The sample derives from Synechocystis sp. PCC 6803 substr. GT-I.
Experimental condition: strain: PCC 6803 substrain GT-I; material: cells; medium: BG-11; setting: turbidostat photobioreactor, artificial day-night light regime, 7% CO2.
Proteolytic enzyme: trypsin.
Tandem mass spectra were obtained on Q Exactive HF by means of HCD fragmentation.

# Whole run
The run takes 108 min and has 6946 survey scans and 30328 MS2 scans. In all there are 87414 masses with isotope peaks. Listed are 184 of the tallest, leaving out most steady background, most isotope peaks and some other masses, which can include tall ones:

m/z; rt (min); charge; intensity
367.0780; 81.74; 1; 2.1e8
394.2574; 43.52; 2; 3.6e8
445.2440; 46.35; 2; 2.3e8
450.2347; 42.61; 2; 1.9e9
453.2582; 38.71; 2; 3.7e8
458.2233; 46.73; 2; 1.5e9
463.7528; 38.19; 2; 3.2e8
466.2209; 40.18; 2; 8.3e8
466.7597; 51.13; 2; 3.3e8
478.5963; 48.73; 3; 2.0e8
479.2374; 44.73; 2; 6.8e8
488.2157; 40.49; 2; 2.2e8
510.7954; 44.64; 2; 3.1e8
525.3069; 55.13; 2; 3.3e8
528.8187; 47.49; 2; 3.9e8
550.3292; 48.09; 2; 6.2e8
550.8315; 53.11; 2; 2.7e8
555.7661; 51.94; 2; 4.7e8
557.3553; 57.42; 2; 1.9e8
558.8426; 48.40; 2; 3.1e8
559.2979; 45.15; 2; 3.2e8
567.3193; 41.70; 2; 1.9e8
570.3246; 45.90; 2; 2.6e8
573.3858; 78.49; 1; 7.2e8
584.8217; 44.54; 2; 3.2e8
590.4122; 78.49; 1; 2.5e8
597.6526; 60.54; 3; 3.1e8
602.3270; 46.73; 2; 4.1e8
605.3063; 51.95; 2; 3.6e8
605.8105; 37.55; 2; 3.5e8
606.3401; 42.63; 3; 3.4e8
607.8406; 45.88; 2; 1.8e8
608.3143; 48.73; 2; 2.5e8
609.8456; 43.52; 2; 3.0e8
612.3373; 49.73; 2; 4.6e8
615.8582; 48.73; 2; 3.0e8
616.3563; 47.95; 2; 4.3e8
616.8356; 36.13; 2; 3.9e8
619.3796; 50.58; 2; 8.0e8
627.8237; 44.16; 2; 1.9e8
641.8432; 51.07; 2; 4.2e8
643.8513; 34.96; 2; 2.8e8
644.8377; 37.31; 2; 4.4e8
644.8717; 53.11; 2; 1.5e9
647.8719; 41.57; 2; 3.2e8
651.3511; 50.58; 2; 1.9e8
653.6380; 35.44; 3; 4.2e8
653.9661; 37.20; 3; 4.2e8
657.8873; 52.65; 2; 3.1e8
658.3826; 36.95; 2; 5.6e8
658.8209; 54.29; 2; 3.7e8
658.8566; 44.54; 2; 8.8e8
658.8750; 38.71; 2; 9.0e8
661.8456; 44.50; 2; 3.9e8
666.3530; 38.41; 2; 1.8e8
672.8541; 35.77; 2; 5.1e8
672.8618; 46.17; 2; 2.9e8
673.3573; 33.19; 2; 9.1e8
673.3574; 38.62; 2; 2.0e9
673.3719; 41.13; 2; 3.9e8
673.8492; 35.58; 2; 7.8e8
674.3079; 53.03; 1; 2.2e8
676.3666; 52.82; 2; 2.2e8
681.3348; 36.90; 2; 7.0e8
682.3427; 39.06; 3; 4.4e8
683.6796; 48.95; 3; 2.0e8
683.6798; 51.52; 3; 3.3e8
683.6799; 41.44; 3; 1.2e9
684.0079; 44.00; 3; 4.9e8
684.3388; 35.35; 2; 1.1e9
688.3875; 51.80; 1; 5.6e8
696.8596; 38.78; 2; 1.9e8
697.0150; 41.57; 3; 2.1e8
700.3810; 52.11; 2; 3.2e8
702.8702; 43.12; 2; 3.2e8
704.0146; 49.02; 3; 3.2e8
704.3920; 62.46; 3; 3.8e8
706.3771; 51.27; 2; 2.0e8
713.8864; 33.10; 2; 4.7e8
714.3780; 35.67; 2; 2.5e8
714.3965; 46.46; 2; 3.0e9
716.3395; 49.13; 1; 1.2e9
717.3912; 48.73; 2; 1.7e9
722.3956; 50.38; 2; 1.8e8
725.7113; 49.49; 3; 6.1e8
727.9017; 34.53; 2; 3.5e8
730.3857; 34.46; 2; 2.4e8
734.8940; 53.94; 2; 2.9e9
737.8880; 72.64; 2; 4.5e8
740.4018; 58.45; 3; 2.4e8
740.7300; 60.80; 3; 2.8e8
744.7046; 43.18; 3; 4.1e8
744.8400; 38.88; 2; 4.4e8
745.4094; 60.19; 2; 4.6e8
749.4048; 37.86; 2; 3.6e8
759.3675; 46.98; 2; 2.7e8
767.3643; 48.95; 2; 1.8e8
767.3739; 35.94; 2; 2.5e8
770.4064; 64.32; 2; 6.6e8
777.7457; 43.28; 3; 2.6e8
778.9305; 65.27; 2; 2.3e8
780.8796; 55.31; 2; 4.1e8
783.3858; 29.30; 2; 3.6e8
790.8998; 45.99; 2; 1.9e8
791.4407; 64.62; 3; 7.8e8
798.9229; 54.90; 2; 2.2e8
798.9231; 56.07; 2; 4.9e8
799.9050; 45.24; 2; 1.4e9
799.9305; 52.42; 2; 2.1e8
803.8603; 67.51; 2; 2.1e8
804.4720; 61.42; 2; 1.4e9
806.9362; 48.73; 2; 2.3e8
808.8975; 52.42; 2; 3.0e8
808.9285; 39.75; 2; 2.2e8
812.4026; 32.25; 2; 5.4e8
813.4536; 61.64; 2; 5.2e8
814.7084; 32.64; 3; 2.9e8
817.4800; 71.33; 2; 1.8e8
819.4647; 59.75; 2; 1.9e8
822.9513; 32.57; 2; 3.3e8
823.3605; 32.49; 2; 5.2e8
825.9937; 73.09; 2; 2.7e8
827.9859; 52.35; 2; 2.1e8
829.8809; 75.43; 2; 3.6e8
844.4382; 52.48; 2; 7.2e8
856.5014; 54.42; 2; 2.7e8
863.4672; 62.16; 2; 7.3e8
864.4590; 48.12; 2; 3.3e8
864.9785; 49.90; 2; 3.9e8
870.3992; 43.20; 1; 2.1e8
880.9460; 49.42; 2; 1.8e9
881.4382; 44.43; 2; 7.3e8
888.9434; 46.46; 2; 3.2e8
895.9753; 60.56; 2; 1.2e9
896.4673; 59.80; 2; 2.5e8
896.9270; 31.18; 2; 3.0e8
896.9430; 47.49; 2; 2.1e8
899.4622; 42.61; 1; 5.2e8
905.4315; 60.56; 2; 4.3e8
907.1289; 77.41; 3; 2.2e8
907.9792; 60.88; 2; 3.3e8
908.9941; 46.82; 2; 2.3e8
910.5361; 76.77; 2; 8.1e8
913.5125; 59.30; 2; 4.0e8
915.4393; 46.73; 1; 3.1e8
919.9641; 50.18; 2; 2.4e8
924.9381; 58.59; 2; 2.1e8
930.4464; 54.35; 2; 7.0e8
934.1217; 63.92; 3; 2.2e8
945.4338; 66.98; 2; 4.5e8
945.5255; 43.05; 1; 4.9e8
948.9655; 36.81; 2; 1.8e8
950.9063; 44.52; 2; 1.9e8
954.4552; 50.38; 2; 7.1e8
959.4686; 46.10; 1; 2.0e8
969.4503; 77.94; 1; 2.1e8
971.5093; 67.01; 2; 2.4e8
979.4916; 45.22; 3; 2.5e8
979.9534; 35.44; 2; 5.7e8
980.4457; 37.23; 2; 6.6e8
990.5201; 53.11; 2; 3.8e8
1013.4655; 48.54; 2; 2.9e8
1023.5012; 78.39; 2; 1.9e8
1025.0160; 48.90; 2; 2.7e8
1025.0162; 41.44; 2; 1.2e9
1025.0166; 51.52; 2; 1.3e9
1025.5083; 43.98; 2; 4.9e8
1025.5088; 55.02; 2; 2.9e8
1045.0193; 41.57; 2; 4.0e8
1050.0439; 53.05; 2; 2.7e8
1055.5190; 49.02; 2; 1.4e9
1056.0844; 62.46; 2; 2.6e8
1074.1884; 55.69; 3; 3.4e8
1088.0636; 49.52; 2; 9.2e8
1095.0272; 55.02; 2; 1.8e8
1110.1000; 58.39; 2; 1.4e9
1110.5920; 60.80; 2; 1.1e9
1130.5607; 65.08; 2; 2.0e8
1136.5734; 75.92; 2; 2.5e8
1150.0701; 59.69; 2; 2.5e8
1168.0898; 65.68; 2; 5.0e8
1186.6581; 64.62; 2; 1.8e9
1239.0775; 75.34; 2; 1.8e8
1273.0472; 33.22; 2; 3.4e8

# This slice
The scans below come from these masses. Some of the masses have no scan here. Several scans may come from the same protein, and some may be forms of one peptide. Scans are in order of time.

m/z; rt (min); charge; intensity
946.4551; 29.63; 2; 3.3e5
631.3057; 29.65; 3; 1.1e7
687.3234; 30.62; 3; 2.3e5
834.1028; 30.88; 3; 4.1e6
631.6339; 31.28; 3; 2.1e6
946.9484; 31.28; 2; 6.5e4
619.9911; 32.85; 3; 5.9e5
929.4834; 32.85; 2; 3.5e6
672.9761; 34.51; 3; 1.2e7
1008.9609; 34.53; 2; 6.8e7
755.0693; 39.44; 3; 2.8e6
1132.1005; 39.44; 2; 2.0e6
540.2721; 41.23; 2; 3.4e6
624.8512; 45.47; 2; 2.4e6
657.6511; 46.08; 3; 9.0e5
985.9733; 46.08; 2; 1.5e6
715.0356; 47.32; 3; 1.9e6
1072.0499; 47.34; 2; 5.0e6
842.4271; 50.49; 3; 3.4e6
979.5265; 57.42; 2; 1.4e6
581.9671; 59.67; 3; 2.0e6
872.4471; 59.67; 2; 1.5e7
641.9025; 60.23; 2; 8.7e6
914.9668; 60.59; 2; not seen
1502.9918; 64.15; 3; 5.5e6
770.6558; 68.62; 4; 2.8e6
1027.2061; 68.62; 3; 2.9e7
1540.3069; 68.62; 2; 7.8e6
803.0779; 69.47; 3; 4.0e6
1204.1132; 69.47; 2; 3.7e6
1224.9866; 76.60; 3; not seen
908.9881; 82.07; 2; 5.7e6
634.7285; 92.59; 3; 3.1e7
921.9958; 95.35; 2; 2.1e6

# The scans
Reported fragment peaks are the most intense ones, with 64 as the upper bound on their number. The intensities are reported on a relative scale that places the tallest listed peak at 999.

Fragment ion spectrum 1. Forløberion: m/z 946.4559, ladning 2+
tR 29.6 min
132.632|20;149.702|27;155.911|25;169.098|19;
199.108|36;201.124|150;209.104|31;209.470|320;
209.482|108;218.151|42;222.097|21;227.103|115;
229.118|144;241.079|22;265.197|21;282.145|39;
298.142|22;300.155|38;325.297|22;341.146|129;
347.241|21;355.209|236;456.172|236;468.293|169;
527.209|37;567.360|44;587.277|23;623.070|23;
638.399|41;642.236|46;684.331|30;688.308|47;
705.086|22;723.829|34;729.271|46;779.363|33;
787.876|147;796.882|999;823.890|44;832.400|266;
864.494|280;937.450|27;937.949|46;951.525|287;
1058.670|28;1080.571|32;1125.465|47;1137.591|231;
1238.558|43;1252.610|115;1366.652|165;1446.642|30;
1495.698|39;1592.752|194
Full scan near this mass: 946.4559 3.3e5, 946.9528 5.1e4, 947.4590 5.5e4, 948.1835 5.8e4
Interpretation: EVAPENDGESPEAVIHAK (prob. 99%)
From: DNA ligase (lig, P73196)
Peak labels:
AP internal	169.098
PE-CO internal	199.108
a2	201.124
HA internal	209.104
y2	218.151
PE internal	227.103
b2	229.118
b3-H2O	282.145
APE internal	298.142
b3	300.155
PEN internal	341.146
y3	355.209
PEND internal	456.172
y4	468.293
y5	567.360
y6	638.399
PENDGE internal	642.236
y15-H2O²⁺	787.876
y15²⁺	796.882
y16-NH3²⁺	823.890
y16²⁺	832.400
y8	864.494
p-H2O²⁺	937.450
p-NH3²⁺	937.949
y9	951.525
y10	1080.571
b11	1125.465
y11	1137.591
y12	1252.610
y13	1366.652
y14	1495.698
y15	1592.752

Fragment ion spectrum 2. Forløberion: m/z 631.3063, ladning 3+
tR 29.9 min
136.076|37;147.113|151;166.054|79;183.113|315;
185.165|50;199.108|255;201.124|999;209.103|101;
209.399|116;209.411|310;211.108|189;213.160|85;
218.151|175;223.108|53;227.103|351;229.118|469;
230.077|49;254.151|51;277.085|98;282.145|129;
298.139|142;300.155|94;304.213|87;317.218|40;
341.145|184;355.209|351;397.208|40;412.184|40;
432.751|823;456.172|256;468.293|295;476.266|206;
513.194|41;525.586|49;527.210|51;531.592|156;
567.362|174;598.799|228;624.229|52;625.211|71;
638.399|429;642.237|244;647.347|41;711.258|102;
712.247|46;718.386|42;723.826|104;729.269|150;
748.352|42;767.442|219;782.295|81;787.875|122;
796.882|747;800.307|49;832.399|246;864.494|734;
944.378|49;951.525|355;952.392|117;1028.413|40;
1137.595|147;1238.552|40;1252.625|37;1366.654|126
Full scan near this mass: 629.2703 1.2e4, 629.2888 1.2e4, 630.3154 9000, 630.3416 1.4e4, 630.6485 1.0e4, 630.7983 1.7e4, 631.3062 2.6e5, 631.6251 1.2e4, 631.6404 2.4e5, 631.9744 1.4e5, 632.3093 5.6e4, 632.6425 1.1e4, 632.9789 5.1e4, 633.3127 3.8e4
Same neutral mass as scan 1, in a different charge state and at about the same time. Recurring here: that scan's y6, y8, y9, y11, y12, y13, y15²⁺ and y16²⁺.
Interpretation: EVAPENDGESPEAVIHAK (prob. 99%)
From: DNA ligase (lig, P73196)
Peak labels:
y1	147.113
VI-CO internal	185.165
PE-CO internal	199.108
a2	201.124
HA internal	209.103
b2-H2O	211.108
VI internal	213.160
y2	218.151
PE internal	227.103
b2	229.118
ND internal	230.077
b3-H2O	282.145
APE internal	298.139
b3	300.155
PEN internal	341.145
y3	355.209
b4	397.208
APEN internal	412.184
y8²⁺	432.751
PEND internal	456.172
y4	468.293
y9²⁺	476.266
PENDG internal	513.194
y15³⁺	531.592
y5	567.362
y6	638.399
PENDGE internal	642.237
PEAVIH internal	647.347
y14²⁺	748.352
y7	767.442
y15-H2O²⁺	787.875
y15²⁺	796.882
y16²⁺	832.399
y8	864.494
y9	951.525
b10	1028.413
y11	1137.595
y12	1252.625
y13	1366.654

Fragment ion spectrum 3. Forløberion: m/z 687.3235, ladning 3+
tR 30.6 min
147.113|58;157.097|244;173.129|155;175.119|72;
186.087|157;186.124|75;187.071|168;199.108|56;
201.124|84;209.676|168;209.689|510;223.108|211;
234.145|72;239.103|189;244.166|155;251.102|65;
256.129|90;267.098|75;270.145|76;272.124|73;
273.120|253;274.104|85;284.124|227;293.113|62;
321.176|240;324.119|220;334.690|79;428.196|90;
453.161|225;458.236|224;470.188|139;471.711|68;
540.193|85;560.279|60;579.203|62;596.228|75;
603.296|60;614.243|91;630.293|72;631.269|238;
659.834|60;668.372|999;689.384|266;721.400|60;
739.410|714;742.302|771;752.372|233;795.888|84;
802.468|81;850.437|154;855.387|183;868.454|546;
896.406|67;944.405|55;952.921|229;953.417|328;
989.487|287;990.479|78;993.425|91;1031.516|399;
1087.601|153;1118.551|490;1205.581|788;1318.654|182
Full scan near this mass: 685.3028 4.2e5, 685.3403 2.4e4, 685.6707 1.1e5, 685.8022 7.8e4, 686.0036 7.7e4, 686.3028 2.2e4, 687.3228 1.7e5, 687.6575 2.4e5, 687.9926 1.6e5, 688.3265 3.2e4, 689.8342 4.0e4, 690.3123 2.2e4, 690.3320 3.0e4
Interpretation: [Delta:H(2)C(2)]-QEGESGQISSYEAPIHSSK (prob. 85%)
From: Large ribosomal subunit protein uL24 (rplX, P73309)
Peak labels:
y1	147.113
IS-CO internal	173.129
GQ internal	186.087
EG internal	187.071
IS internal	201.124
SY-CO internal	223.108
y2	234.145
SY internal	251.102
a2	256.129
b2-NH3	267.098
SGQ internal	273.120
GES internal	274.104
b2	284.124
YE internal	293.113
y3	321.176
b3-NH3	324.119
y6²⁺	334.690
b4-NH3	453.161
y4	458.236
b4	470.188
b5-NH3	540.193
b6-H2O	596.228
y11²⁺	603.296
b6	614.243
y12²⁺	659.834
y6	668.372
y7-H2O	721.400
y7	739.410
b7	742.302
y14²⁺	752.372
y15²⁺	795.888
y8-H2O	850.437
b8	855.387
y8	868.454
y9	1031.516
y10	1118.551
y11	1205.581
y12	1318.654

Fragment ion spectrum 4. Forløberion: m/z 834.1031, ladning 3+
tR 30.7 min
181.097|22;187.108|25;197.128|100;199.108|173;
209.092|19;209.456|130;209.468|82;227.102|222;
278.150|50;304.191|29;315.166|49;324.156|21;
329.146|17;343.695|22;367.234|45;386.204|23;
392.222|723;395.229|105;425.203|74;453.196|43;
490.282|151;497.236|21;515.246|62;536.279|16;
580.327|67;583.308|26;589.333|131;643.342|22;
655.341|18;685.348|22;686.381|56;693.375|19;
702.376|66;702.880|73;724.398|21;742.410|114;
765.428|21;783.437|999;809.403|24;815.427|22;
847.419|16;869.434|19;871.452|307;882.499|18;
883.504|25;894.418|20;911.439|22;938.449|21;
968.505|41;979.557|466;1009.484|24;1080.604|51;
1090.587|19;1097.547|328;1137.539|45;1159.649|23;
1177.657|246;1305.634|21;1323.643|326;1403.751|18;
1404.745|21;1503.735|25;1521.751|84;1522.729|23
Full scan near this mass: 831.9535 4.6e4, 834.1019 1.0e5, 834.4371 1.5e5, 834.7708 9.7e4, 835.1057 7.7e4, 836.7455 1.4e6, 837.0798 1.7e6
Interpretation: SVQAEKVEPEPEPTPVPPAAQATK (prob. 99%)
From: DNA ligase (lig, P73196)
Peak labels:
PT-H2O internal	181.097
b2	187.108
PV internal	197.128
PT internal	199.108
EP-H2O internal	209.092
EP internal	227.102
b3	315.166
PEP internal	324.156
QAE internal	329.146
y7²⁺	343.695
b4	386.204
y8²⁺	392.222
PTPV internal	395.229
PEPT internal	425.203
EPEP internal	453.196
y10²⁺	490.282
b5-H2O	497.236
b5	515.246
PPAAQA internal	536.279
y12-H2O²⁺	580.327
y6	589.333
b6	643.342
y7	686.381
y14-H2O²⁺	693.375
y14²⁺	702.376
y14²⁺ M+1	702.880
b7-H2O	724.398
b7	742.410
y8-H2O	765.428
y8	783.437
y16²⁺	815.427
b8	871.452
y9	882.499
b9	968.505
y10	979.557
y11	1080.604
b10	1097.547
y12-H2O	1159.649
y12	1177.657
b12-H2O	1305.634
b12	1323.643
y14	1403.751
y14 M+1	1404.745
b14-H2O	1503.735
b14	1521.751

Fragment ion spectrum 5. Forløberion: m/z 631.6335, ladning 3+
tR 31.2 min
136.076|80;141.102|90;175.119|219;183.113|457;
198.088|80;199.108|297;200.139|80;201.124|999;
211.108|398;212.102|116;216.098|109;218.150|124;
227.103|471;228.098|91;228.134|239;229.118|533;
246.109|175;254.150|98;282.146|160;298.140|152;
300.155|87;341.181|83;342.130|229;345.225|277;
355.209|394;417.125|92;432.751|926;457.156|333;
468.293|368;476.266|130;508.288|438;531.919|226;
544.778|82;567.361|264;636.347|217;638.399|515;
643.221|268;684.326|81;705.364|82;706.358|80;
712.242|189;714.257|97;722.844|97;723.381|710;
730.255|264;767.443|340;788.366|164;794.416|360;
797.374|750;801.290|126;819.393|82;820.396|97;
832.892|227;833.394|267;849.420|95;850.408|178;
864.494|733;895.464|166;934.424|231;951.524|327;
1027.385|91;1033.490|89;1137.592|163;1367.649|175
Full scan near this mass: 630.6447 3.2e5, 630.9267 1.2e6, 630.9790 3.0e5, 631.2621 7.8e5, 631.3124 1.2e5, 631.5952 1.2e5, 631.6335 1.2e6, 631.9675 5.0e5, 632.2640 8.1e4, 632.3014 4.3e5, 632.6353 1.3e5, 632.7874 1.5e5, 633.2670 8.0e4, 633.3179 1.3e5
Compared with scan 1, the neutral mass is about 0.98 Da heavier. The peaks in common include scan 1's y2, y3, y4, y5, y6, y8, y9 and y11. Moved by the same mass, divided by the ion's charge: that scan's y13 to 1367.649, y15²⁺ to 797.374, y16²⁺ to 832.892.
Interpretation: EVAPEN[Deamidated]DGESPEAVIHAK (prob. 95%)
From: DNA ligase (lig, P73196)
Peak labels:
PE-CO internal	199.108
y2-H2O	200.139
a2	201.124
b2-H2O	211.108
y2	218.150
PE internal	227.103
b2	229.118
b3-H2O	282.146
APE internal	298.140
b3	300.155
PEN[Deamidated] internal	342.130
y3	355.209
EN[Deamidated]DG internal	417.125
y8²⁺	432.751
PEN[Deamidated]D internal	457.156
y4	468.293
y9²⁺	476.266
y15³⁺	531.919
y5	567.361
y6	638.399
PEN[Deamidated]DGE internal	643.221
y13²⁺	684.326
y7	767.443
y15-H2O²⁺	788.366
y15²⁺	797.374
y16²⁺	832.892
y16²⁺ M+1	833.394
y8	864.494
y9	951.524
y11	1137.592
y13	1367.649

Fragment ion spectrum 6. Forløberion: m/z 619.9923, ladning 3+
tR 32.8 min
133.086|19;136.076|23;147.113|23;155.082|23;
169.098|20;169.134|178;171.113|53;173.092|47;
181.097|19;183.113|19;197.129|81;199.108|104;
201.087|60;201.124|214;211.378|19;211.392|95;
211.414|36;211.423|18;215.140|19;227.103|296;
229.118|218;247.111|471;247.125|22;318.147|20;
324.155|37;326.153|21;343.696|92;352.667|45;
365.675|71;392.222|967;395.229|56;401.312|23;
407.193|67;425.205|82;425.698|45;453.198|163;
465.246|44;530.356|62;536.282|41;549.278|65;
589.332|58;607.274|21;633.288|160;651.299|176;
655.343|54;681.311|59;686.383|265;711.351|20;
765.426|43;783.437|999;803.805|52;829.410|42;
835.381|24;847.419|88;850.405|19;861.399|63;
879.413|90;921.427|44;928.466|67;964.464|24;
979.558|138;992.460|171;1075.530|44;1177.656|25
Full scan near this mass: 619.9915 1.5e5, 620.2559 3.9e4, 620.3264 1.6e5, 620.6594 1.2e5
Compared with scan 4, the neutral mass is about 642.33 Da lighter. The peaks in common include that scan's y6, y7, y7²⁺, y8, y8²⁺, y10 and y12. Shifted by that mass: that scan's b8 to 229.118 (b2 here), b12 to 681.311 (b6 here), b14 to 879.413 (b8 here).
Interpretation: VEPEPEPTPVPPAAQATK (prob. 90%)
From: DNA ligase (lig, P73196)
Peak labels:
y1	147.113
AT-H2O internal	155.082
PA internal	169.098
PV-CO internal	169.134
PT-CO internal	171.113
AT internal	173.092
PT-H2O internal	181.097
PV internal	197.129
PT internal	199.108
a2	201.124
EP internal	227.103
b2	229.118
PEP internal	324.155
y7²⁺	343.696
y8²⁺	392.222
PTPV internal	395.229
PEPT internal	425.205
EPEP internal	453.198
PPAAQ internal	465.246
PPAAQA internal	536.282
y6	589.332
PEPEPT internal	651.299
b6	681.311
y7	686.383
y8-H2O	765.426
y8	783.437
b8-H2O	861.399
b8	879.413
y10	979.558
b10	1075.530
y12	1177.656

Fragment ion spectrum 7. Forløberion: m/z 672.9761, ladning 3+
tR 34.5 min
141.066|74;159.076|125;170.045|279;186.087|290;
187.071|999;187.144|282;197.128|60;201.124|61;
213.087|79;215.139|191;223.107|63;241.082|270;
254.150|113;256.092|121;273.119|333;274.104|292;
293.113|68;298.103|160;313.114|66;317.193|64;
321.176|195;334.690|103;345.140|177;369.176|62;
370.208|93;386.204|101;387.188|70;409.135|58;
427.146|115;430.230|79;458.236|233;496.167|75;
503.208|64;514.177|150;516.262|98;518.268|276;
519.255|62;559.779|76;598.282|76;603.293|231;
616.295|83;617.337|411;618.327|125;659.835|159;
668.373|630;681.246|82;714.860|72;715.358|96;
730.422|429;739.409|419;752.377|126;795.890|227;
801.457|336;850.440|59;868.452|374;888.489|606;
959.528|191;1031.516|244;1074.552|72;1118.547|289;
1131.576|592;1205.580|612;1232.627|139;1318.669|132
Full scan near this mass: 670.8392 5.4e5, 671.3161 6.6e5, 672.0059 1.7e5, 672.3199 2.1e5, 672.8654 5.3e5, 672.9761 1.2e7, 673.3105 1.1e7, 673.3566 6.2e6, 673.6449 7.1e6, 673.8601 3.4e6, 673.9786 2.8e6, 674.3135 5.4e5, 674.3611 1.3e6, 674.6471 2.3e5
Compared with scan 3, the neutral mass is about 43.04 Da lighter. Recurring here: that scan's y9, y10, y11, y11²⁺, y12, y12²⁺, y14²⁺ and y15²⁺. Moved by the same mass: scan 3's b2 to 241.082, b4 to 427.146.
Interpretation: [Gln->pyro-Glu]-QEGESGQISSYEAPIHSSK (prob. 99%)
From: Large ribosomal subunit protein uL24 (rplX, P73309)
Peak labels:
EG-CO internal	159.076
GQ internal	186.087
EG internal	187.071
IS internal	201.124
a2	213.087
b2	241.082
GES-H2O internal	256.092
SGQ internal	273.119
GES internal	274.104
YE internal	293.113
b3	298.103
y3	321.176
y6²⁺	334.690
y7²⁺	370.208
SGQI internal	386.204
b4-H2O	409.135
b4	427.146
y4	458.236
b5-H2O	496.167
b5	514.177
y9²⁺	516.262
y10²⁺	559.779
y11²⁺	603.293
y12²⁺	659.835
y6	668.373
b7-H2O	681.246
y13-H2O²⁺	714.860
y13-NH3²⁺	715.358
y7	739.409
y14²⁺	752.377
y15²⁺	795.890
y8-H2O	850.440
y8	868.452
y9	1031.516
y10	1118.547
y11	1205.580
y12	1318.669

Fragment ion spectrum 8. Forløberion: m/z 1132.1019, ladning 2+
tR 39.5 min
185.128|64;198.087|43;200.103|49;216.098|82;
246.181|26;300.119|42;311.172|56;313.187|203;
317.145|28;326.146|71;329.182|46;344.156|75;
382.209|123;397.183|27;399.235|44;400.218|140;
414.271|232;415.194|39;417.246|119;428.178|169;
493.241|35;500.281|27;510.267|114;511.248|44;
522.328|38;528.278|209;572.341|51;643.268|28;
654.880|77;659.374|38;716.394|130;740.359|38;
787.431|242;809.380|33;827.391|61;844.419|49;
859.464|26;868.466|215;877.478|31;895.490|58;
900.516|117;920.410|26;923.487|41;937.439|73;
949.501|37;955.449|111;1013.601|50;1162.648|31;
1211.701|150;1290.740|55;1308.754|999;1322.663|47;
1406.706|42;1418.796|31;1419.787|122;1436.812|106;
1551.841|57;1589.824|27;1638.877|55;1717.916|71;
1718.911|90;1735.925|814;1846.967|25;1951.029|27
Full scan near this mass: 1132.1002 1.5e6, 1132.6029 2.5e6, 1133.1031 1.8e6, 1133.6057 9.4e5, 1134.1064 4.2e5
Interpretation: LAQSQPSDQPPTLIAGSGTPAVK (prob. 99%)
From: DNA ligase (lig, P73196)
Peak labels:
b2	185.128
QS-H2O internal	198.087
AQ internal	200.103
QS internal	216.098
y2	246.181
PSD internal	300.119
b3	313.187
QSQ-H2O internal	326.146
IAGS internal	329.182
QSQ internal	344.156
b4-H2O	382.209
b4	400.218
y4	414.271
AQSQ internal	415.194
QPSD internal	428.178
a5	500.281
b5-H2O	510.267
b5-NH3	511.248
PPTLI internal	522.328
b5	528.278
y6	572.341
y14²⁺	654.880
y7	659.374
y8	716.394
y9	787.431
b8-H2O	809.380
b8	827.391
y18-H2O²⁺	859.464
y18²⁺	868.466
y10	900.516
y19-H2O²⁺	923.487
b9-H2O	937.439
b9	955.449
y11	1013.601
y13	1211.701
y14-H2O	1290.740
y14	1308.754
y15-H2O	1418.796
y15-NH3	1419.787
y15	1436.812
y16	1551.841
y17	1638.877
y18-H2O	1717.916
y18-NH3	1718.911
y18	1735.925
y19-NH3	1846.967
y20	1951.029

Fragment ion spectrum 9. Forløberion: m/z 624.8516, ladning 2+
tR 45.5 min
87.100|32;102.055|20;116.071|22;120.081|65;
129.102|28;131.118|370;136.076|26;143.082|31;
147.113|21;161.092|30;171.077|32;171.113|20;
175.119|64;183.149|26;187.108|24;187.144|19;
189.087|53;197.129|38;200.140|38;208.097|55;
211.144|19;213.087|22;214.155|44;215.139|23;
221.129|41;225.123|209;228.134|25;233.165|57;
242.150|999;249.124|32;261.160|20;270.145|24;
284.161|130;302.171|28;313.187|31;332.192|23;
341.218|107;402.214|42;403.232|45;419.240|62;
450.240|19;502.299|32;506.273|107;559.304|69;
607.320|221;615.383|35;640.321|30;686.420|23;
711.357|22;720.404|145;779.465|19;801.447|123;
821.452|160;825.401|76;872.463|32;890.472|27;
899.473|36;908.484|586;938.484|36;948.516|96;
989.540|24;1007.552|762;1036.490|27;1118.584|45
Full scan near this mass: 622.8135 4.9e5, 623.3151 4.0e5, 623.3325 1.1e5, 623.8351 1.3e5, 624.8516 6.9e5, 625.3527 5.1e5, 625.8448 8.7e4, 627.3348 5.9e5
Interpretation: LQVSTLTSPFR (prob. 99%)
From: Slr0280 protein (slr0280, P74396)
Peak labels:
F immonium	120.081
ST-CO internal	161.092
ST-H2O internal	171.077
y1	175.119
VS internal	187.108
TL-CO internal	187.144
ST internal	189.087
TL-H2O internal	197.129
QV-CO internal	200.140
a2	214.155
TL internal	215.139
b2-NH3	225.123
QV internal	228.134
b2	242.150
STL-H2O internal	284.161
STL internal	302.171
b3	341.218
y3-NH3	402.214
y3	419.240
y4	506.273
y10-H2O²⁺	559.304
y5	607.320
y6	720.404
y7	821.452
y8-H2O	890.472
y8	908.484
y9-H2O	989.540
y9	1007.552
y10-NH3	1118.584

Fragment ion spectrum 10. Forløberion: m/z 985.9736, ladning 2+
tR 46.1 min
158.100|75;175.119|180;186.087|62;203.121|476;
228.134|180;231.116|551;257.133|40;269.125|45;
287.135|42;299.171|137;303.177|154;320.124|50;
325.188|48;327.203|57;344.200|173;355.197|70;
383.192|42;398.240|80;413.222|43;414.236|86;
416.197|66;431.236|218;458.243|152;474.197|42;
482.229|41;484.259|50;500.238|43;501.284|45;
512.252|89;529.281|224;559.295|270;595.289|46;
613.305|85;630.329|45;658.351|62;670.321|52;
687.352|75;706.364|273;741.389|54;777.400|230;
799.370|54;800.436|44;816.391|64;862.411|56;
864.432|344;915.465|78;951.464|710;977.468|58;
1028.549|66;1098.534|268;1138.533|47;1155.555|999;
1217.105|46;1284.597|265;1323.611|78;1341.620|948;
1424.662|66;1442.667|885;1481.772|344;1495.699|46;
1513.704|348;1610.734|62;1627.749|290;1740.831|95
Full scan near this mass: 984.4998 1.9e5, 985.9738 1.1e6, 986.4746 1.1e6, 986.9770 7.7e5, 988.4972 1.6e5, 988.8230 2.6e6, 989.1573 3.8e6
Interpretation: MVLNATGEGFSSAFQQQR (prob. 99%)
From: Slr0280 protein (slr0280, P74396)
Peak labels:
y1	175.119
NA internal	186.087
a2	203.121
LN internal	228.134
b2	231.116
NAT-H2O internal	269.125
NAT internal	287.135
LNA internal	299.171
y2	303.177
VLN internal	327.203
b3	344.200
VLNA internal	398.240
y3	431.236
b4	458.243
a5	501.284
b5-NH3	512.252
b5	529.281
y4	559.295
b6-NH3	613.305
b6	630.329
b7-NH3	670.321
b7	687.352
y5	706.364
y6	777.400
b8-NH3	799.370
b8	816.391
y16-NH3²⁺	862.411
y7	864.432
y8	951.464
p-NH3²⁺	977.468
y9	1098.534
y10-NH3	1138.533
y10	1155.555
y11	1284.597
y12-H2O	1323.611
y12	1341.620
y13-H2O	1424.662
y13	1442.667
y14-H2O	1495.699
y14	1513.704
y15-NH3	1610.734
y15	1627.749
y16	1740.831

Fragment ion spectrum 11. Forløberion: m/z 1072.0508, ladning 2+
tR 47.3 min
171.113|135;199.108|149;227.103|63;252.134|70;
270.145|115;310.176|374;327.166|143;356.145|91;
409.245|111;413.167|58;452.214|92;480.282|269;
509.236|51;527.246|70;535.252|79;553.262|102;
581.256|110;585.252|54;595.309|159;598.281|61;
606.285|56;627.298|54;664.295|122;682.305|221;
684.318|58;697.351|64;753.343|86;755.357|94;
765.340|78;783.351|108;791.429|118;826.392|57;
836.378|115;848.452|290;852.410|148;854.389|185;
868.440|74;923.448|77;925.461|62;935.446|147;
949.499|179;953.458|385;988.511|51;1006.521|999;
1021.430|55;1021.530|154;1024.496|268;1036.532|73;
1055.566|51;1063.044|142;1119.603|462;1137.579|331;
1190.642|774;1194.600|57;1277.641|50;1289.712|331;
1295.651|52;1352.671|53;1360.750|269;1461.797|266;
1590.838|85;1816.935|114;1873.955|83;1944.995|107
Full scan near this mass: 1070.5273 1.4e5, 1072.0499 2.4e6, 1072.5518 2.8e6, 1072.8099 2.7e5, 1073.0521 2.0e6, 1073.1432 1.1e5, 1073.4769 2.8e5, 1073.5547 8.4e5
Interpretation: TPAGPEETAVAIGTGPVDAVYK (prob. 99%)
From: 2-isopropylmalate synthase (leuA, P48576)
Peak labels:
a2	171.113
b2	199.108
PE internal	227.103
b3-H2O	252.134
b3	270.145
y2	310.176
b4	327.166
PEE internal	356.145
y3	409.245
GPEE internal	413.167
PAGPE internal	452.214
y4	480.282
b6-H2O	535.252
b6	553.262
PAGPEE internal	581.256
y5	595.309
PEETAV internal	627.298
b7-H2O	664.295
b7	682.305
a8	755.357
b8-H2O	765.340
b8	783.351
y7	791.429
a9	826.392
b9-H2O	836.378
y8	848.452
b9	854.389
a10	925.461
b10-H2O	935.446
y9	949.499
b10	953.458
y10-H2O	988.511
y10	1006.521
y21²⁺	1021.530
b11	1024.496
p-H2O²⁺	1063.044
y11	1119.603
b12	1137.579
y12	1190.642
b13	1194.600
b14-H2O	1277.641
y13	1289.712
b14	1295.651
b15	1352.671
y14	1360.750
y15	1461.797
y16	1590.838
y18	1816.935
y19	1873.955
y20	1944.995

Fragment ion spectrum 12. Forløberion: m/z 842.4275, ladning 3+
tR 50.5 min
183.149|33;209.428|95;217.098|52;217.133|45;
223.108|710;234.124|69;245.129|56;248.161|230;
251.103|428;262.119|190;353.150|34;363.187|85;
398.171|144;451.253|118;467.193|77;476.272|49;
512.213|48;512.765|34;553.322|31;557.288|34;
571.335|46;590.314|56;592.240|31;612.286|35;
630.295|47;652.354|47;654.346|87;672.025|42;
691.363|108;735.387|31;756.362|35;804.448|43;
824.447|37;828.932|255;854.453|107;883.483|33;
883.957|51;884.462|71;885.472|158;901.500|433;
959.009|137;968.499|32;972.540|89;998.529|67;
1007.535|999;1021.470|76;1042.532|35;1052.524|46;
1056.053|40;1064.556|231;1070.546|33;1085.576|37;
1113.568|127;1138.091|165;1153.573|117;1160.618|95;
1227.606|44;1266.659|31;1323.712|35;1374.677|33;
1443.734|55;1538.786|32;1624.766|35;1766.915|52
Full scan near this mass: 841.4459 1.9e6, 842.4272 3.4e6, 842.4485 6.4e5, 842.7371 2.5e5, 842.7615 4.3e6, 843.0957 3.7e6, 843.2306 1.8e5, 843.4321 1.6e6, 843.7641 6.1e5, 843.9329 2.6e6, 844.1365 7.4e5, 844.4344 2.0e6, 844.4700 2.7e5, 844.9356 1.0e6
Interpretation: SYFNPFLGRPADSTAPLTNIDTK (prob. 99%)
From: 2-isopropylmalate synthase (leuA, P48576)
Peak labels:
PF-CO internal	217.133
a2	223.108
FN-CO internal	234.124
PF internal	245.129
y2	248.161
b2	251.103
FN internal	262.119
y3	363.187
b3	398.171
y8²⁺	451.253
y4	476.272
b4	512.213
PFLGR internal	571.335
y5	590.314
b5-NH3	592.240
PLTNID internal	654.346
y6	691.363
y7	804.448
y16²⁺	828.932
y8-H2O	883.483
y17²⁺	885.472
y8	901.500
y18²⁺	959.009
y9	972.540
y19-H2O²⁺	998.529
y19²⁺	1007.535
y20²⁺	1064.556
y21²⁺	1138.091
y11	1160.618
y14	1443.734
b15	1624.766

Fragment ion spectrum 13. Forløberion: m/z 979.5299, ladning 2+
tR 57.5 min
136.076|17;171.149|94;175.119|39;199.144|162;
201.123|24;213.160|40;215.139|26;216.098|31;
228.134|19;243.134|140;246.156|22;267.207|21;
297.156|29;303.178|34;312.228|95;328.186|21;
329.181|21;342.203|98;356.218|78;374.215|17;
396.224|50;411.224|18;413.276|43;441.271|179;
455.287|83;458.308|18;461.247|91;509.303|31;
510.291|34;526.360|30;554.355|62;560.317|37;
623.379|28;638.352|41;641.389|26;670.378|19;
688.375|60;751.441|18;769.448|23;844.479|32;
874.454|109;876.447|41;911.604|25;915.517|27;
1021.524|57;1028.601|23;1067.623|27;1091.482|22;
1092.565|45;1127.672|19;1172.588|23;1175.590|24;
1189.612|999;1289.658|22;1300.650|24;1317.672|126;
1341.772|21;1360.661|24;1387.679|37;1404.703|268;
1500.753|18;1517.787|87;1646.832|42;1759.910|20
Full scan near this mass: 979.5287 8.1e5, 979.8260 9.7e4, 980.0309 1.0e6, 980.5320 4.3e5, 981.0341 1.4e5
Interpretation: VVLELSQPAFWQVSQAR (prob. 99%)
From: Slr0280 protein (slr0280, P74396)
Peak labels:
a2	171.149
y1	175.119
b2	199.144
LS internal	201.123
VL internal	213.160
LE-CO internal	215.139
SQ internal	216.098
QV internal	228.134
LE internal	243.134
y2	246.156
QPA internal	297.156
b3	312.228
LSQ internal	329.181
VLE internal	342.203
LEL internal	356.218
y3	374.215
a4	413.276
b4	441.271
VLEL internal	455.287
y4	461.247
a5	526.360
b5	554.355
y5	560.317
b6-H2O	623.379
b6	641.389
y6	688.375
b7-H2O	751.441
b7	769.448
y7	874.454
y8	1021.524
y9	1092.565
y10-NH3	1172.588
y10	1189.612
y11-NH3	1300.650
y11	1317.672
y12-NH3	1387.679
y12	1404.703
y13-NH3	1500.753
y13	1517.787
y14	1646.832
y15	1759.910

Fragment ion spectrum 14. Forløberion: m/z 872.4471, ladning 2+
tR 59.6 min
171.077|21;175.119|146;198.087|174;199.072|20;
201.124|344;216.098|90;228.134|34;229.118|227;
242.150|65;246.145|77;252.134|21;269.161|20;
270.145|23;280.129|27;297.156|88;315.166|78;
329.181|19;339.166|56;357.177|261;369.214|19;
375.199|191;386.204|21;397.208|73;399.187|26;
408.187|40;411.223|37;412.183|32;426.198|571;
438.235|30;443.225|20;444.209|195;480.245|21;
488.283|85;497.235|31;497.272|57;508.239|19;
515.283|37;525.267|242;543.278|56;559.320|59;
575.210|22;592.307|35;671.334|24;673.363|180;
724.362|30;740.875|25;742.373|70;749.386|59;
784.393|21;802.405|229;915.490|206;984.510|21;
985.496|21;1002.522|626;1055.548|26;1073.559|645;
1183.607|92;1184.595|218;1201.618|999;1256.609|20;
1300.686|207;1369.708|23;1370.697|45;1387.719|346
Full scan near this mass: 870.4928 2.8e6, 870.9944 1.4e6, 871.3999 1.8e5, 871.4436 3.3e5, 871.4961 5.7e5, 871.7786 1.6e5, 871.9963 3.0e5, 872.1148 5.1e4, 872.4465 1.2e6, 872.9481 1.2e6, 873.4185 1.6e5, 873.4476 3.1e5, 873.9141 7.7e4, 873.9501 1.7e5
Interpretation: DLQSVQASLENALAER (prob. 99%)
From: DNA ligase (lig, P73196)
Peak labels:
y1	175.119
QS-H2O internal	198.087
a2	201.124
QS internal	216.098
VQ internal	228.134
b2	229.118
LQ internal	242.150
QSV-H2O internal	297.156
QSV internal	315.166
a3	329.181
b3-H2O	339.166
b3	357.177
y3	375.199
SVQA internal	386.204
b4-H2O	426.198
QSVQ internal	443.225
b4	444.209
y4	488.283
a5	515.283
b5-H2O	525.267
b5	543.278
y5	559.320
y11-H2O²⁺	592.307
b6	671.334
y6	673.363
b7-H2O	724.362
b7	742.373
y14-H2O²⁺	749.386
y7-H2O	784.393
y7	802.405
y8	915.490
y9-H2O	984.510
y9-NH3	985.496
y9	1002.522
y10-H2O	1055.548
y10	1073.559
y11-H2O	1183.607
y11-NH3	1184.595
y11	1201.618
b12	1256.609
y12	1300.686
b13	1369.708
y13-NH3	1370.697
y13	1387.719

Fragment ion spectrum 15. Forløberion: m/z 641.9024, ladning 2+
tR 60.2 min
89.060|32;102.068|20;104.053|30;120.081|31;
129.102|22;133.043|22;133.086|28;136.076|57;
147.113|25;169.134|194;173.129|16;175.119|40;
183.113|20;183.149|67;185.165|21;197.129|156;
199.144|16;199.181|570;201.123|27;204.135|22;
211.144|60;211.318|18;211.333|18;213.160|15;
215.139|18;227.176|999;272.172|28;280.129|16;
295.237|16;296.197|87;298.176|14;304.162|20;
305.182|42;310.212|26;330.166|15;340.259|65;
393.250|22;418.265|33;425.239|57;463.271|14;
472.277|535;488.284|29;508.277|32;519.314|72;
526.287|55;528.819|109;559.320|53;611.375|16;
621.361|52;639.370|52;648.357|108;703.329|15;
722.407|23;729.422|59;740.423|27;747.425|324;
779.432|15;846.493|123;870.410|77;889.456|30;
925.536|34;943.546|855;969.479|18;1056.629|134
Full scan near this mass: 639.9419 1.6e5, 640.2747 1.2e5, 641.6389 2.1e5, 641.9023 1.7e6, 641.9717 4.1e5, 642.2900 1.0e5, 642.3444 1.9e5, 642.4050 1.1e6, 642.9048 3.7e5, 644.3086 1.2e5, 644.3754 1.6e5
Interpretation: LLLPVVETLTGK (prob. 99%)
From: Precorrin methylase (cbiH, P72862)
Peak labels:
y1-H2O	129.102
y1	147.113
PV-CO internal	169.134
LP-CO internal	183.149
PV internal	197.129
VV internal	199.144
a2	199.181
y2	204.135
LP internal	211.144
TL internal	215.139
b2	227.176
PVV internal	296.197
y3	305.182
LPV internal	310.212
VET internal	330.166
b3	340.259
y4	418.265
PVVE internal	425.239
y9-H2O²⁺	463.271
y9²⁺	472.277
y5	519.314
PVVET internal	526.287
y10²⁺	528.819
PVVETL internal	639.370
y6	648.357
y7-H2O	729.422
y7	747.425
y8	846.493
y9-H2O	925.536
y9	943.546
y10	1056.629

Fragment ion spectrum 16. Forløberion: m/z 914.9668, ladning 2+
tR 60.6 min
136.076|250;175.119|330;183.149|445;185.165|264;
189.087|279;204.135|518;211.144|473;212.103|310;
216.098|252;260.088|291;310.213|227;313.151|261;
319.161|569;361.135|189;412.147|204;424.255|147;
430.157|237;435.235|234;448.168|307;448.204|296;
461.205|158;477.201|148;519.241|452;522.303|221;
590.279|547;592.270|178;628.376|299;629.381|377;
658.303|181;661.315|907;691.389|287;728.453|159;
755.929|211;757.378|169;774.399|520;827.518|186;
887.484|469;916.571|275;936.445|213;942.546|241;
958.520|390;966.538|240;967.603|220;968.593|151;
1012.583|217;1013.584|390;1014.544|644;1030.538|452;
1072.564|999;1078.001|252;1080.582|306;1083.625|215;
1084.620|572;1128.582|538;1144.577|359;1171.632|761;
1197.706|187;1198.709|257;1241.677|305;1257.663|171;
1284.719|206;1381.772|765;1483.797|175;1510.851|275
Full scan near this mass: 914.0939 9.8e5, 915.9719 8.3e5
Interpretation: TSGDSPIVNALIAAAEN[Deamidated]GK (prob. 99%)
From: Polyphosphate kinase (ppk, Q55898)
Peak labels:
PI-CO internal	183.149
b2	189.087
y2	204.135
PI internal	211.144
SGD internal	260.088
PIV internal	310.213
y3	319.161
b4	361.135
PIVN internal	424.255
b5-H2O	430.157
b5	448.168
y4	448.204
y5	519.241
y6	590.279
b7	658.303
y7	661.315
y14²⁺	691.389
b8	757.378
y8	774.399
y9	887.484
y10	958.520
y11	1072.564
y12	1171.632
y13	1284.719
y14	1381.772

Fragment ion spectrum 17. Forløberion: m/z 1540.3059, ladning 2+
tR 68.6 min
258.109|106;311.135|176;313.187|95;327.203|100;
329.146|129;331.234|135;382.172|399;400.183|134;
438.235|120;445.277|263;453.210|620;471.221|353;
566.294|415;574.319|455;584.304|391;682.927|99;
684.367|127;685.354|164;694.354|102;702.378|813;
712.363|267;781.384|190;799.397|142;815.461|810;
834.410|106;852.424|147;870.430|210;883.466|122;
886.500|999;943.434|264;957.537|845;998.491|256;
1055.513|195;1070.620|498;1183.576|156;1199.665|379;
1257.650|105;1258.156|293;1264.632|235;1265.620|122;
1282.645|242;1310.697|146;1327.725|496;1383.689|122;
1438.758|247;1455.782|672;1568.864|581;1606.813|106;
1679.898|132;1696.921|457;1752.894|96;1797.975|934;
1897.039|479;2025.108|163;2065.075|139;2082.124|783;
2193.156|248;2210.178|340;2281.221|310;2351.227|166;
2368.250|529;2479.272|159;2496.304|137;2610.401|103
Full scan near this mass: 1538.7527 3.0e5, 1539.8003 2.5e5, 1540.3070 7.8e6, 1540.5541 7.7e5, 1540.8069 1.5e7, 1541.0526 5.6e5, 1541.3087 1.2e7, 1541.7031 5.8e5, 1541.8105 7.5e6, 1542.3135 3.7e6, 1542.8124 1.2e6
Interpretation: EQAAALQSAQGQVTQLQQELAALQENLAK (prob. 99%)
From: DNA ligase (lig, P73196)
Peak labels:
b2	258.109
b3-H2O	311.135
ALQ internal	313.187
AAAL internal	327.203
b3	329.146
y3	331.234
b4-H2O	382.172
b4	400.183
y4	445.277
b5-H2O	453.210
b5	471.221
b6-H2O	566.294
y5	574.319
b6	584.304
y6-H2O	684.367
y6-NH3	685.354
b7-H2O	694.354
y6	702.378
b7	712.363
b8-H2O	781.384
b8	799.397
y7	815.461
b9-H2O	852.424
b9	870.430
y8	886.500
y9	957.537
b10	998.491
b11	1055.513
y10	1070.620
b12	1183.576
y11	1199.665
b13-H2O	1264.632
b13-NH3	1265.620
b13	1282.645
y12-NH3	1310.697
y12	1327.725
b14	1383.689
y13-NH3	1438.758
y13	1455.782
y14	1568.864
b16-H2O	1606.813
y15-NH3	1679.898
y15	1696.921
b17	1752.894
y16	1797.975
y17	1897.039
y18	2025.108
y19	2082.124
y20-NH3	2193.156
y20	2210.178
y21	2281.221
y22-NH3	2351.227
y22	2368.250
y23-NH3	2479.272
y23	2496.304

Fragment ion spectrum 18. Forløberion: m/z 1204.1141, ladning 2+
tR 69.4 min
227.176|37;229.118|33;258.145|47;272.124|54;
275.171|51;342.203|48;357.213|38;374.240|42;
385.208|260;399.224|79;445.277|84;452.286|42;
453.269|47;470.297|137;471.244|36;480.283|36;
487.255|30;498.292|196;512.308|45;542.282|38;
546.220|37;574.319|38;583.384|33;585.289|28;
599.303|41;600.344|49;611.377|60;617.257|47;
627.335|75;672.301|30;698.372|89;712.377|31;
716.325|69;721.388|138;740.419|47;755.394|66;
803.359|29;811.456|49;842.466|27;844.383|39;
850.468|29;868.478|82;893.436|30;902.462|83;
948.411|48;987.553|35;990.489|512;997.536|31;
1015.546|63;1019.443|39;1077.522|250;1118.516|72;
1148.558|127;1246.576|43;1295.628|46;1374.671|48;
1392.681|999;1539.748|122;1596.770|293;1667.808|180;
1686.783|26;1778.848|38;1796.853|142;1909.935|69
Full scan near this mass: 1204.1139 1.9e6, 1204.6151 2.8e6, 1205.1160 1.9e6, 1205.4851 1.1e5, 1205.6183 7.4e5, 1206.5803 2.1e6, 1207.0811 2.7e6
Interpretation: LGVDIIEAGFPFASPGDFEAVQK (prob. 99%)
From: 2-isopropylmalate synthase (leuA, P48576)
Peak labels:
II internal	227.176
DI internal	229.118
y2-NH3	258.145
GVD internal	272.124
y2	275.171
DII internal	342.203
y3-NH3	357.213
y3	374.240
b4	385.208
y4	445.277
a5	470.297
DIIE internal	471.244
b5-H2O	480.283
b5	498.292
PGDFE internal	546.220
y5	574.319
a6	583.384
b6	611.377
PGDFEA internal	617.257
y6	721.388
b7	740.419
b8	811.456
b9-H2O	850.468
b9	868.478
y8	893.436
a10	987.553
y9	990.489
b10-H2O	997.536
b10	1015.546
y10	1077.522
y11	1148.558
y12	1295.628
y13-H2O	1374.671
y13	1392.681
y14	1539.748
y15	1596.770
y16	1667.808
y17-H2O	1778.848
y17	1796.853
y18	1909.935

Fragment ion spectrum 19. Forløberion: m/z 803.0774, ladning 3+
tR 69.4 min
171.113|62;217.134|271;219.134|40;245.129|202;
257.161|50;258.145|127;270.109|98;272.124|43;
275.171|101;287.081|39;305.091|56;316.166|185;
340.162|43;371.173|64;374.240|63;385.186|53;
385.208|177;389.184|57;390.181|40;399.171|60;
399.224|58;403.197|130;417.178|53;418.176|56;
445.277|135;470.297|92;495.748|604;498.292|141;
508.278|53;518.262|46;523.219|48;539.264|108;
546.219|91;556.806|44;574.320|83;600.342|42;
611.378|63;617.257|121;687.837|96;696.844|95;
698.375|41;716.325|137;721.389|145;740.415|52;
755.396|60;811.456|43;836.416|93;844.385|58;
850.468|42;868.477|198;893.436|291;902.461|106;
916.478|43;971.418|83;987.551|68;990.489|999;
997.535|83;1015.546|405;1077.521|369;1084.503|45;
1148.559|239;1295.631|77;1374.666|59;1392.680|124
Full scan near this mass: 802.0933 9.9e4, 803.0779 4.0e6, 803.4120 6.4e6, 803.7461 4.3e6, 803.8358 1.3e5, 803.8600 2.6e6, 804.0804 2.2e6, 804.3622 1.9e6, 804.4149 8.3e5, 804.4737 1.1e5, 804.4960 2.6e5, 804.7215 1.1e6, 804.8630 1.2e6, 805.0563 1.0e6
Same neutral mass as scan 18, at another charge and at about the same time. The peaks in common include that scan's y5, y6, y8, y9, y10, y11, y12 and y13.
Interpretation: LGVDIIEAGFPFASPGDFEAVQK (prob. 99%)
From: 2-isopropylmalate synthase (leuA, P48576)
Peak labels:
b2	171.113
FP-CO internal	217.134
FP internal	245.129
y2-H2O	257.161
y2-NH3	258.145
PGD internal	270.109
GVD internal	272.124
y2	275.171
PFA internal	316.166
y3	374.240
b4	385.208
PFAS internal	403.197
y4	445.277
a5	470.297
y9²⁺	495.748
b5	498.292
y10²⁺	539.264
PGDFE internal	546.219
y5	574.320
b6	611.378
PGDFEA internal	617.257
y13-H2O²⁺	687.837
y13²⁺	696.844
y6	721.389
b7	740.415
b8	811.456
y7	836.416
b9-H2O	850.468
b9	868.477
y8	893.436
a10	987.551
y9	990.489
b10-H2O	997.535
b10	1015.546
y10	1077.521
y11	1148.559
y12	1295.631
y13-H2O	1374.666
y13	1392.680
Looks chimeric with: EMGVYLDYIC[Carbamidomethyl]SGLS, charge 2, m/z 803.86; its peaks: y2 219.134, b4 417.178, y5 523.219, b8 971.418, b9 1084.503

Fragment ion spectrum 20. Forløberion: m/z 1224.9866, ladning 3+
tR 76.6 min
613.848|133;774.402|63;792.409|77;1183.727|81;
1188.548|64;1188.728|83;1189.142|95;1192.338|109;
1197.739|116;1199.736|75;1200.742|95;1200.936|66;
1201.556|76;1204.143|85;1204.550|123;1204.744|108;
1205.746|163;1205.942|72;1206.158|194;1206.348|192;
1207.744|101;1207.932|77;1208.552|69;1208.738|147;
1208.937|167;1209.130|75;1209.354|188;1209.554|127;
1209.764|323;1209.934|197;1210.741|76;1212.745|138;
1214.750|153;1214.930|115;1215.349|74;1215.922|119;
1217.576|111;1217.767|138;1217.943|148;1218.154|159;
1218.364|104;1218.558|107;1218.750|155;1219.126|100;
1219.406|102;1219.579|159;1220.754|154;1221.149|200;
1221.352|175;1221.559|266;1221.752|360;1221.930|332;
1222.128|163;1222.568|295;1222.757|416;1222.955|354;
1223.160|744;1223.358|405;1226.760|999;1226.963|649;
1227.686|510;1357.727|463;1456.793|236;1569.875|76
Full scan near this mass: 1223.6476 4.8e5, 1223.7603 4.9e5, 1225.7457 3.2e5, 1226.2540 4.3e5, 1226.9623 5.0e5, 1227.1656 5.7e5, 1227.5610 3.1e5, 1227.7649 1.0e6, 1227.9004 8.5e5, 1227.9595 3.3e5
Interpretation: YLDVTSLLQGFGPLQAQGNTLVMPNTNAQILTVR (prob. 60%)
From: Slr0280 protein (slr0280, P74396), if the peptide is right
Peak labels:
y11²⁺	613.848
b7-H2O	774.402
b7	792.409
y12	1357.727
y13	1456.793
y14	1569.875

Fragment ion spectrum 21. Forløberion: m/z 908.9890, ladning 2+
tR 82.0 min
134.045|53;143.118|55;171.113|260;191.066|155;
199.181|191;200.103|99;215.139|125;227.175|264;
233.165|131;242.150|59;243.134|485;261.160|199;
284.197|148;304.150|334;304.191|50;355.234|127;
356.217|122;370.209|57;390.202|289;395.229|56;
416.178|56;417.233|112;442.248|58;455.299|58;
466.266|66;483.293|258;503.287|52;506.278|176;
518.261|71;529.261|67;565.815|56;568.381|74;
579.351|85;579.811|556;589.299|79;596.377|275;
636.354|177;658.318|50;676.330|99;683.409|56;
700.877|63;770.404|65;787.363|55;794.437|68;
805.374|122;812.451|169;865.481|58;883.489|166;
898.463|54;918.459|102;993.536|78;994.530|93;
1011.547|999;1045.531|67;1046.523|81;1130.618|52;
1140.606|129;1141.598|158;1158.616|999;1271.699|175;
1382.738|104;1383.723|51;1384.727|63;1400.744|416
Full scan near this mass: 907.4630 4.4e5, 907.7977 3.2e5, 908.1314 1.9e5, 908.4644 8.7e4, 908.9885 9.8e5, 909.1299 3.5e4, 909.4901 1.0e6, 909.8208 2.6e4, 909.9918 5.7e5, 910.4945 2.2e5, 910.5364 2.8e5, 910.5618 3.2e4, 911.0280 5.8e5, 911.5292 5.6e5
Interpretation: LGIAQLSEAQFLELLGD (prob. 99%)
From: DNA ligase (lig, P73196)
Peak labels:
y1	134.045
a2	143.118
b2	171.113
y2	191.066
LL-CO internal	199.181
AQ internal	200.103
LE-CO internal	215.139
LL internal	227.175
FL-CO internal	233.165
QL internal	242.150
LE internal	243.134
FL internal	261.160
b3	284.197
y3	304.150
b4	355.234
LEL internal	356.217
GIAQ internal	370.209
FLE internal	390.202
SEAQ internal	416.178
y4	417.233
a5	455.299
b5-NH3	466.266
b5	483.293
FLEL internal	503.287
QFLE internal	518.261
a6	568.381
b6-NH3	579.351
b6	596.377
b7	683.409
b8-H2O	794.437
b8	812.451
b9-H2O	865.481
b9	883.489
b10-H2O	993.536
b10	1011.547
a11	1130.618
b11-H2O	1140.606
b11-NH3	1141.598
b11	1158.616
b12	1271.699
b13-H2O	1382.738
b13-NH3	1383.723
b13-NH3 M+1	1384.727
b13	1400.744

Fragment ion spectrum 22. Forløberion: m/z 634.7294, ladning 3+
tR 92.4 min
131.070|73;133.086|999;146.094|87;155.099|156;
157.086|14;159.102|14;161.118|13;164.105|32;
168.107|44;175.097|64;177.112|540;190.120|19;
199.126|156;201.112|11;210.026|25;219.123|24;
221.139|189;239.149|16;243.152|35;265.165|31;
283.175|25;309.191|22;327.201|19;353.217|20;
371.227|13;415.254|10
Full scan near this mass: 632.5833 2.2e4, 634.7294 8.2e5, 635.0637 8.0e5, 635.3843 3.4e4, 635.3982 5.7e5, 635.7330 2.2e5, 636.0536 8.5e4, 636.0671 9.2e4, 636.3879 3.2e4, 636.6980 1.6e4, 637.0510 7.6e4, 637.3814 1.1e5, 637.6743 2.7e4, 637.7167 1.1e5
Interpretation: none found

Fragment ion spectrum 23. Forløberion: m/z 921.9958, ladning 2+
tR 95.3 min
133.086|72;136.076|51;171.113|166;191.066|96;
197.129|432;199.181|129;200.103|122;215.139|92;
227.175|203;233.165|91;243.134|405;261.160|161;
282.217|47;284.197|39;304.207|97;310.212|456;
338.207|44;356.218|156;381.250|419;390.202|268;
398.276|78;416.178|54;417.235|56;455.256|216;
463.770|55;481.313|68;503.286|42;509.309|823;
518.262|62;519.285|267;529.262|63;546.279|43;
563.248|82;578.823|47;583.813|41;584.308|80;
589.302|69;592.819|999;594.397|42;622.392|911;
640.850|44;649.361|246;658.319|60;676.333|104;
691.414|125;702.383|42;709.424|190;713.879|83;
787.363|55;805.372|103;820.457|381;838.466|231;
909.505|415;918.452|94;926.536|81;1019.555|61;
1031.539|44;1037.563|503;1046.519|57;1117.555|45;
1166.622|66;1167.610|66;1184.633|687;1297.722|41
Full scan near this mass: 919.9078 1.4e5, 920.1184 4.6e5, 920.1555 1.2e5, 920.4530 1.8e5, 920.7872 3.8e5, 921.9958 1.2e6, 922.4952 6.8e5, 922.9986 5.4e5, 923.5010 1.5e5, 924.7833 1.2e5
Compared with scan 21, the neutral mass is about 26.01 Da heavier. Recurring here: scan 21's y2 and y4. Moved by the same mass: scan 21's b2 to 197.129, b3 to 310.212, b4 to 381.250, b5 to 509.309, b6 to 622.392.
Interpretation: [Delta:H(2)C(2)]-LGIAQLSEAQFLELLGD (prob. 90%)
From: DNA ligase (lig, P73196)
Peak labels:
GI internal	171.113
y2	191.066
b2	197.129
LL-CO internal	199.181
AQ internal	200.103
LE-CO internal	215.139
LL internal	227.175
FL-CO internal	233.165
LE internal	243.134
FL internal	261.160
a3	282.217
LLG internal	284.197
b3	310.212
LEL-H2O internal	338.207
LEL internal	356.218
b4	381.250
FLE internal	390.202
SEAQ internal	416.178
y4	417.235
a5	481.313
FLEL internal	503.286
b5	509.309
QFLE internal	518.262
y5	546.279
a6	594.397
b6	622.392
b7-H2O	691.414
b7	709.424
b8-H2O	820.457
b8	838.466
b9	909.505
b10-H2O	1019.555
b10	1037.563
b11-H2O	1166.622
b11-NH3	1167.610
b11	1184.633
b12	1297.722

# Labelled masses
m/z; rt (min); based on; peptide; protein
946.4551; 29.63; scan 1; EVAPENDGESPEAVIHAK; lig
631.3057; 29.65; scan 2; EVAPENDGESPEAVIHAK; lig
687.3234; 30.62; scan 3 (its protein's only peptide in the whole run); [Delta:H(2)C(2)]-QEGESGQISSYEAPIHSSK; rplX (rests on one peptide)
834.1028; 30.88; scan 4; SVQAEKVEPEPEPTPVPPAAQATK; lig
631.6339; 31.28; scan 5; EVAPEN[Deamidated]DGESPEAVIHAK; lig
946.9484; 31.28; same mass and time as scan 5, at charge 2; EVAPEN[Deamidated]DGESPEAVIHAK; lig
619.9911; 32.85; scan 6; VEPEPEPTPVPPAAQATK; lig
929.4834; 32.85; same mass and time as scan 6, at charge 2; VEPEPEPTPVPPAAQATK; lig
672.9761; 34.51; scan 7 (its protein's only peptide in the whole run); [Gln->pyro-Glu]-QEGESGQISSYEAPIHSSK; rplX (rests on one peptide)
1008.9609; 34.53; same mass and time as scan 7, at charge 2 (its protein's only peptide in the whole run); [Gln->pyro-Glu]-QEGESGQISSYEAPIHSSK; rplX (rests on one peptide)
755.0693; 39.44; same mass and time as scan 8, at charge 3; LAQSQPSDQPPTLIAGSGTPAVK; lig
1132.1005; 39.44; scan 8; LAQSQPSDQPPTLIAGSGTPAVK; lig
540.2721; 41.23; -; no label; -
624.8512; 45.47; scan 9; LQVSTLTSPFR; Slr0280 protein (P74396)
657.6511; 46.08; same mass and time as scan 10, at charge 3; MVLNATGEGFSSAFQQQR; Slr0280 protein (P74396)
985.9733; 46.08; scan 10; MVLNATGEGFSSAFQQQR; Slr0280 protein (P74396)
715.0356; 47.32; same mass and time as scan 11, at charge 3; TPAGPEETAVAIGTGPVDAVYK; leuA
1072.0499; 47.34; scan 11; TPAGPEETAVAIGTGPVDAVYK; leuA
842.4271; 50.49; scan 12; SYFNPFLGRPADSTAPLTNIDTK; leuA
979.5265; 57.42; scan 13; VVLELSQPAFWQVSQAR; Slr0280 protein (P74396)
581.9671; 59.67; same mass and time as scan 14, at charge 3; DLQSVQASLENALAER; lig
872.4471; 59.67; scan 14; DLQSVQASLENALAER; lig
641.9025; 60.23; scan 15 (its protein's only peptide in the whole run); LLLPVVETLTGK; cbiH (rests on one peptide)
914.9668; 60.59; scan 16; TSGDSPIVNALIAAAEN[Deamidated]GK; ppk
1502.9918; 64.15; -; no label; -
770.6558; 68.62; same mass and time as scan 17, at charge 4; EQAAALQSAQGQVTQLQQELAALQENLAK; lig
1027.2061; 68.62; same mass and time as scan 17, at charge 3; EQAAALQSAQGQVTQLQQELAALQENLAK; lig
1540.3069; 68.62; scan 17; EQAAALQSAQGQVTQLQQELAALQENLAK; lig
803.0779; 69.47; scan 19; LGVDIIEAGFPFASPGDFEAVQK; leuA
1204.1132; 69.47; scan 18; LGVDIIEAGFPFASPGDFEAVQK; leuA
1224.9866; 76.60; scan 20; YLDVTSLLQGFGPLQAQGNTLVMPNTNAQILTVR (uncertain); Slr0280 protein (P74396), if the peptide is right
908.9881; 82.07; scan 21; LGIAQLSEAQFLELLGD; lig
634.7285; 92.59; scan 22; probably an ethoxylated polymer, one of a series 44.026 Da apart in neutral mass; -
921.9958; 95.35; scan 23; [Delta:H(2)C(2)]-LGIAQLSEAQFLELLGD; lig

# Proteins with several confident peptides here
- Scans 1, 2, 4, 5, 6, 8, 14, 17, 21 and 23: 7 peptides of DNA ligase (lig, P73196). These scans cover residues 34-74, 83-98, 319-347, 391-414 and 546-562 of its 562 residues.
- Scans 9, 10 and 13: 3 peptides of Slr0280 protein (slr0280, P74396). These scans cover residues 167-183, 248-258 and 511-528 of its 610 residues. Scan 20 may belong here too.
- Scans 11, 12, 18 and 19: 3 peptides of 2-isopropylmalate synthase (leuA, P48576). These scans cover residues 41-63, 259-281 and 430-451 of its 533 residues.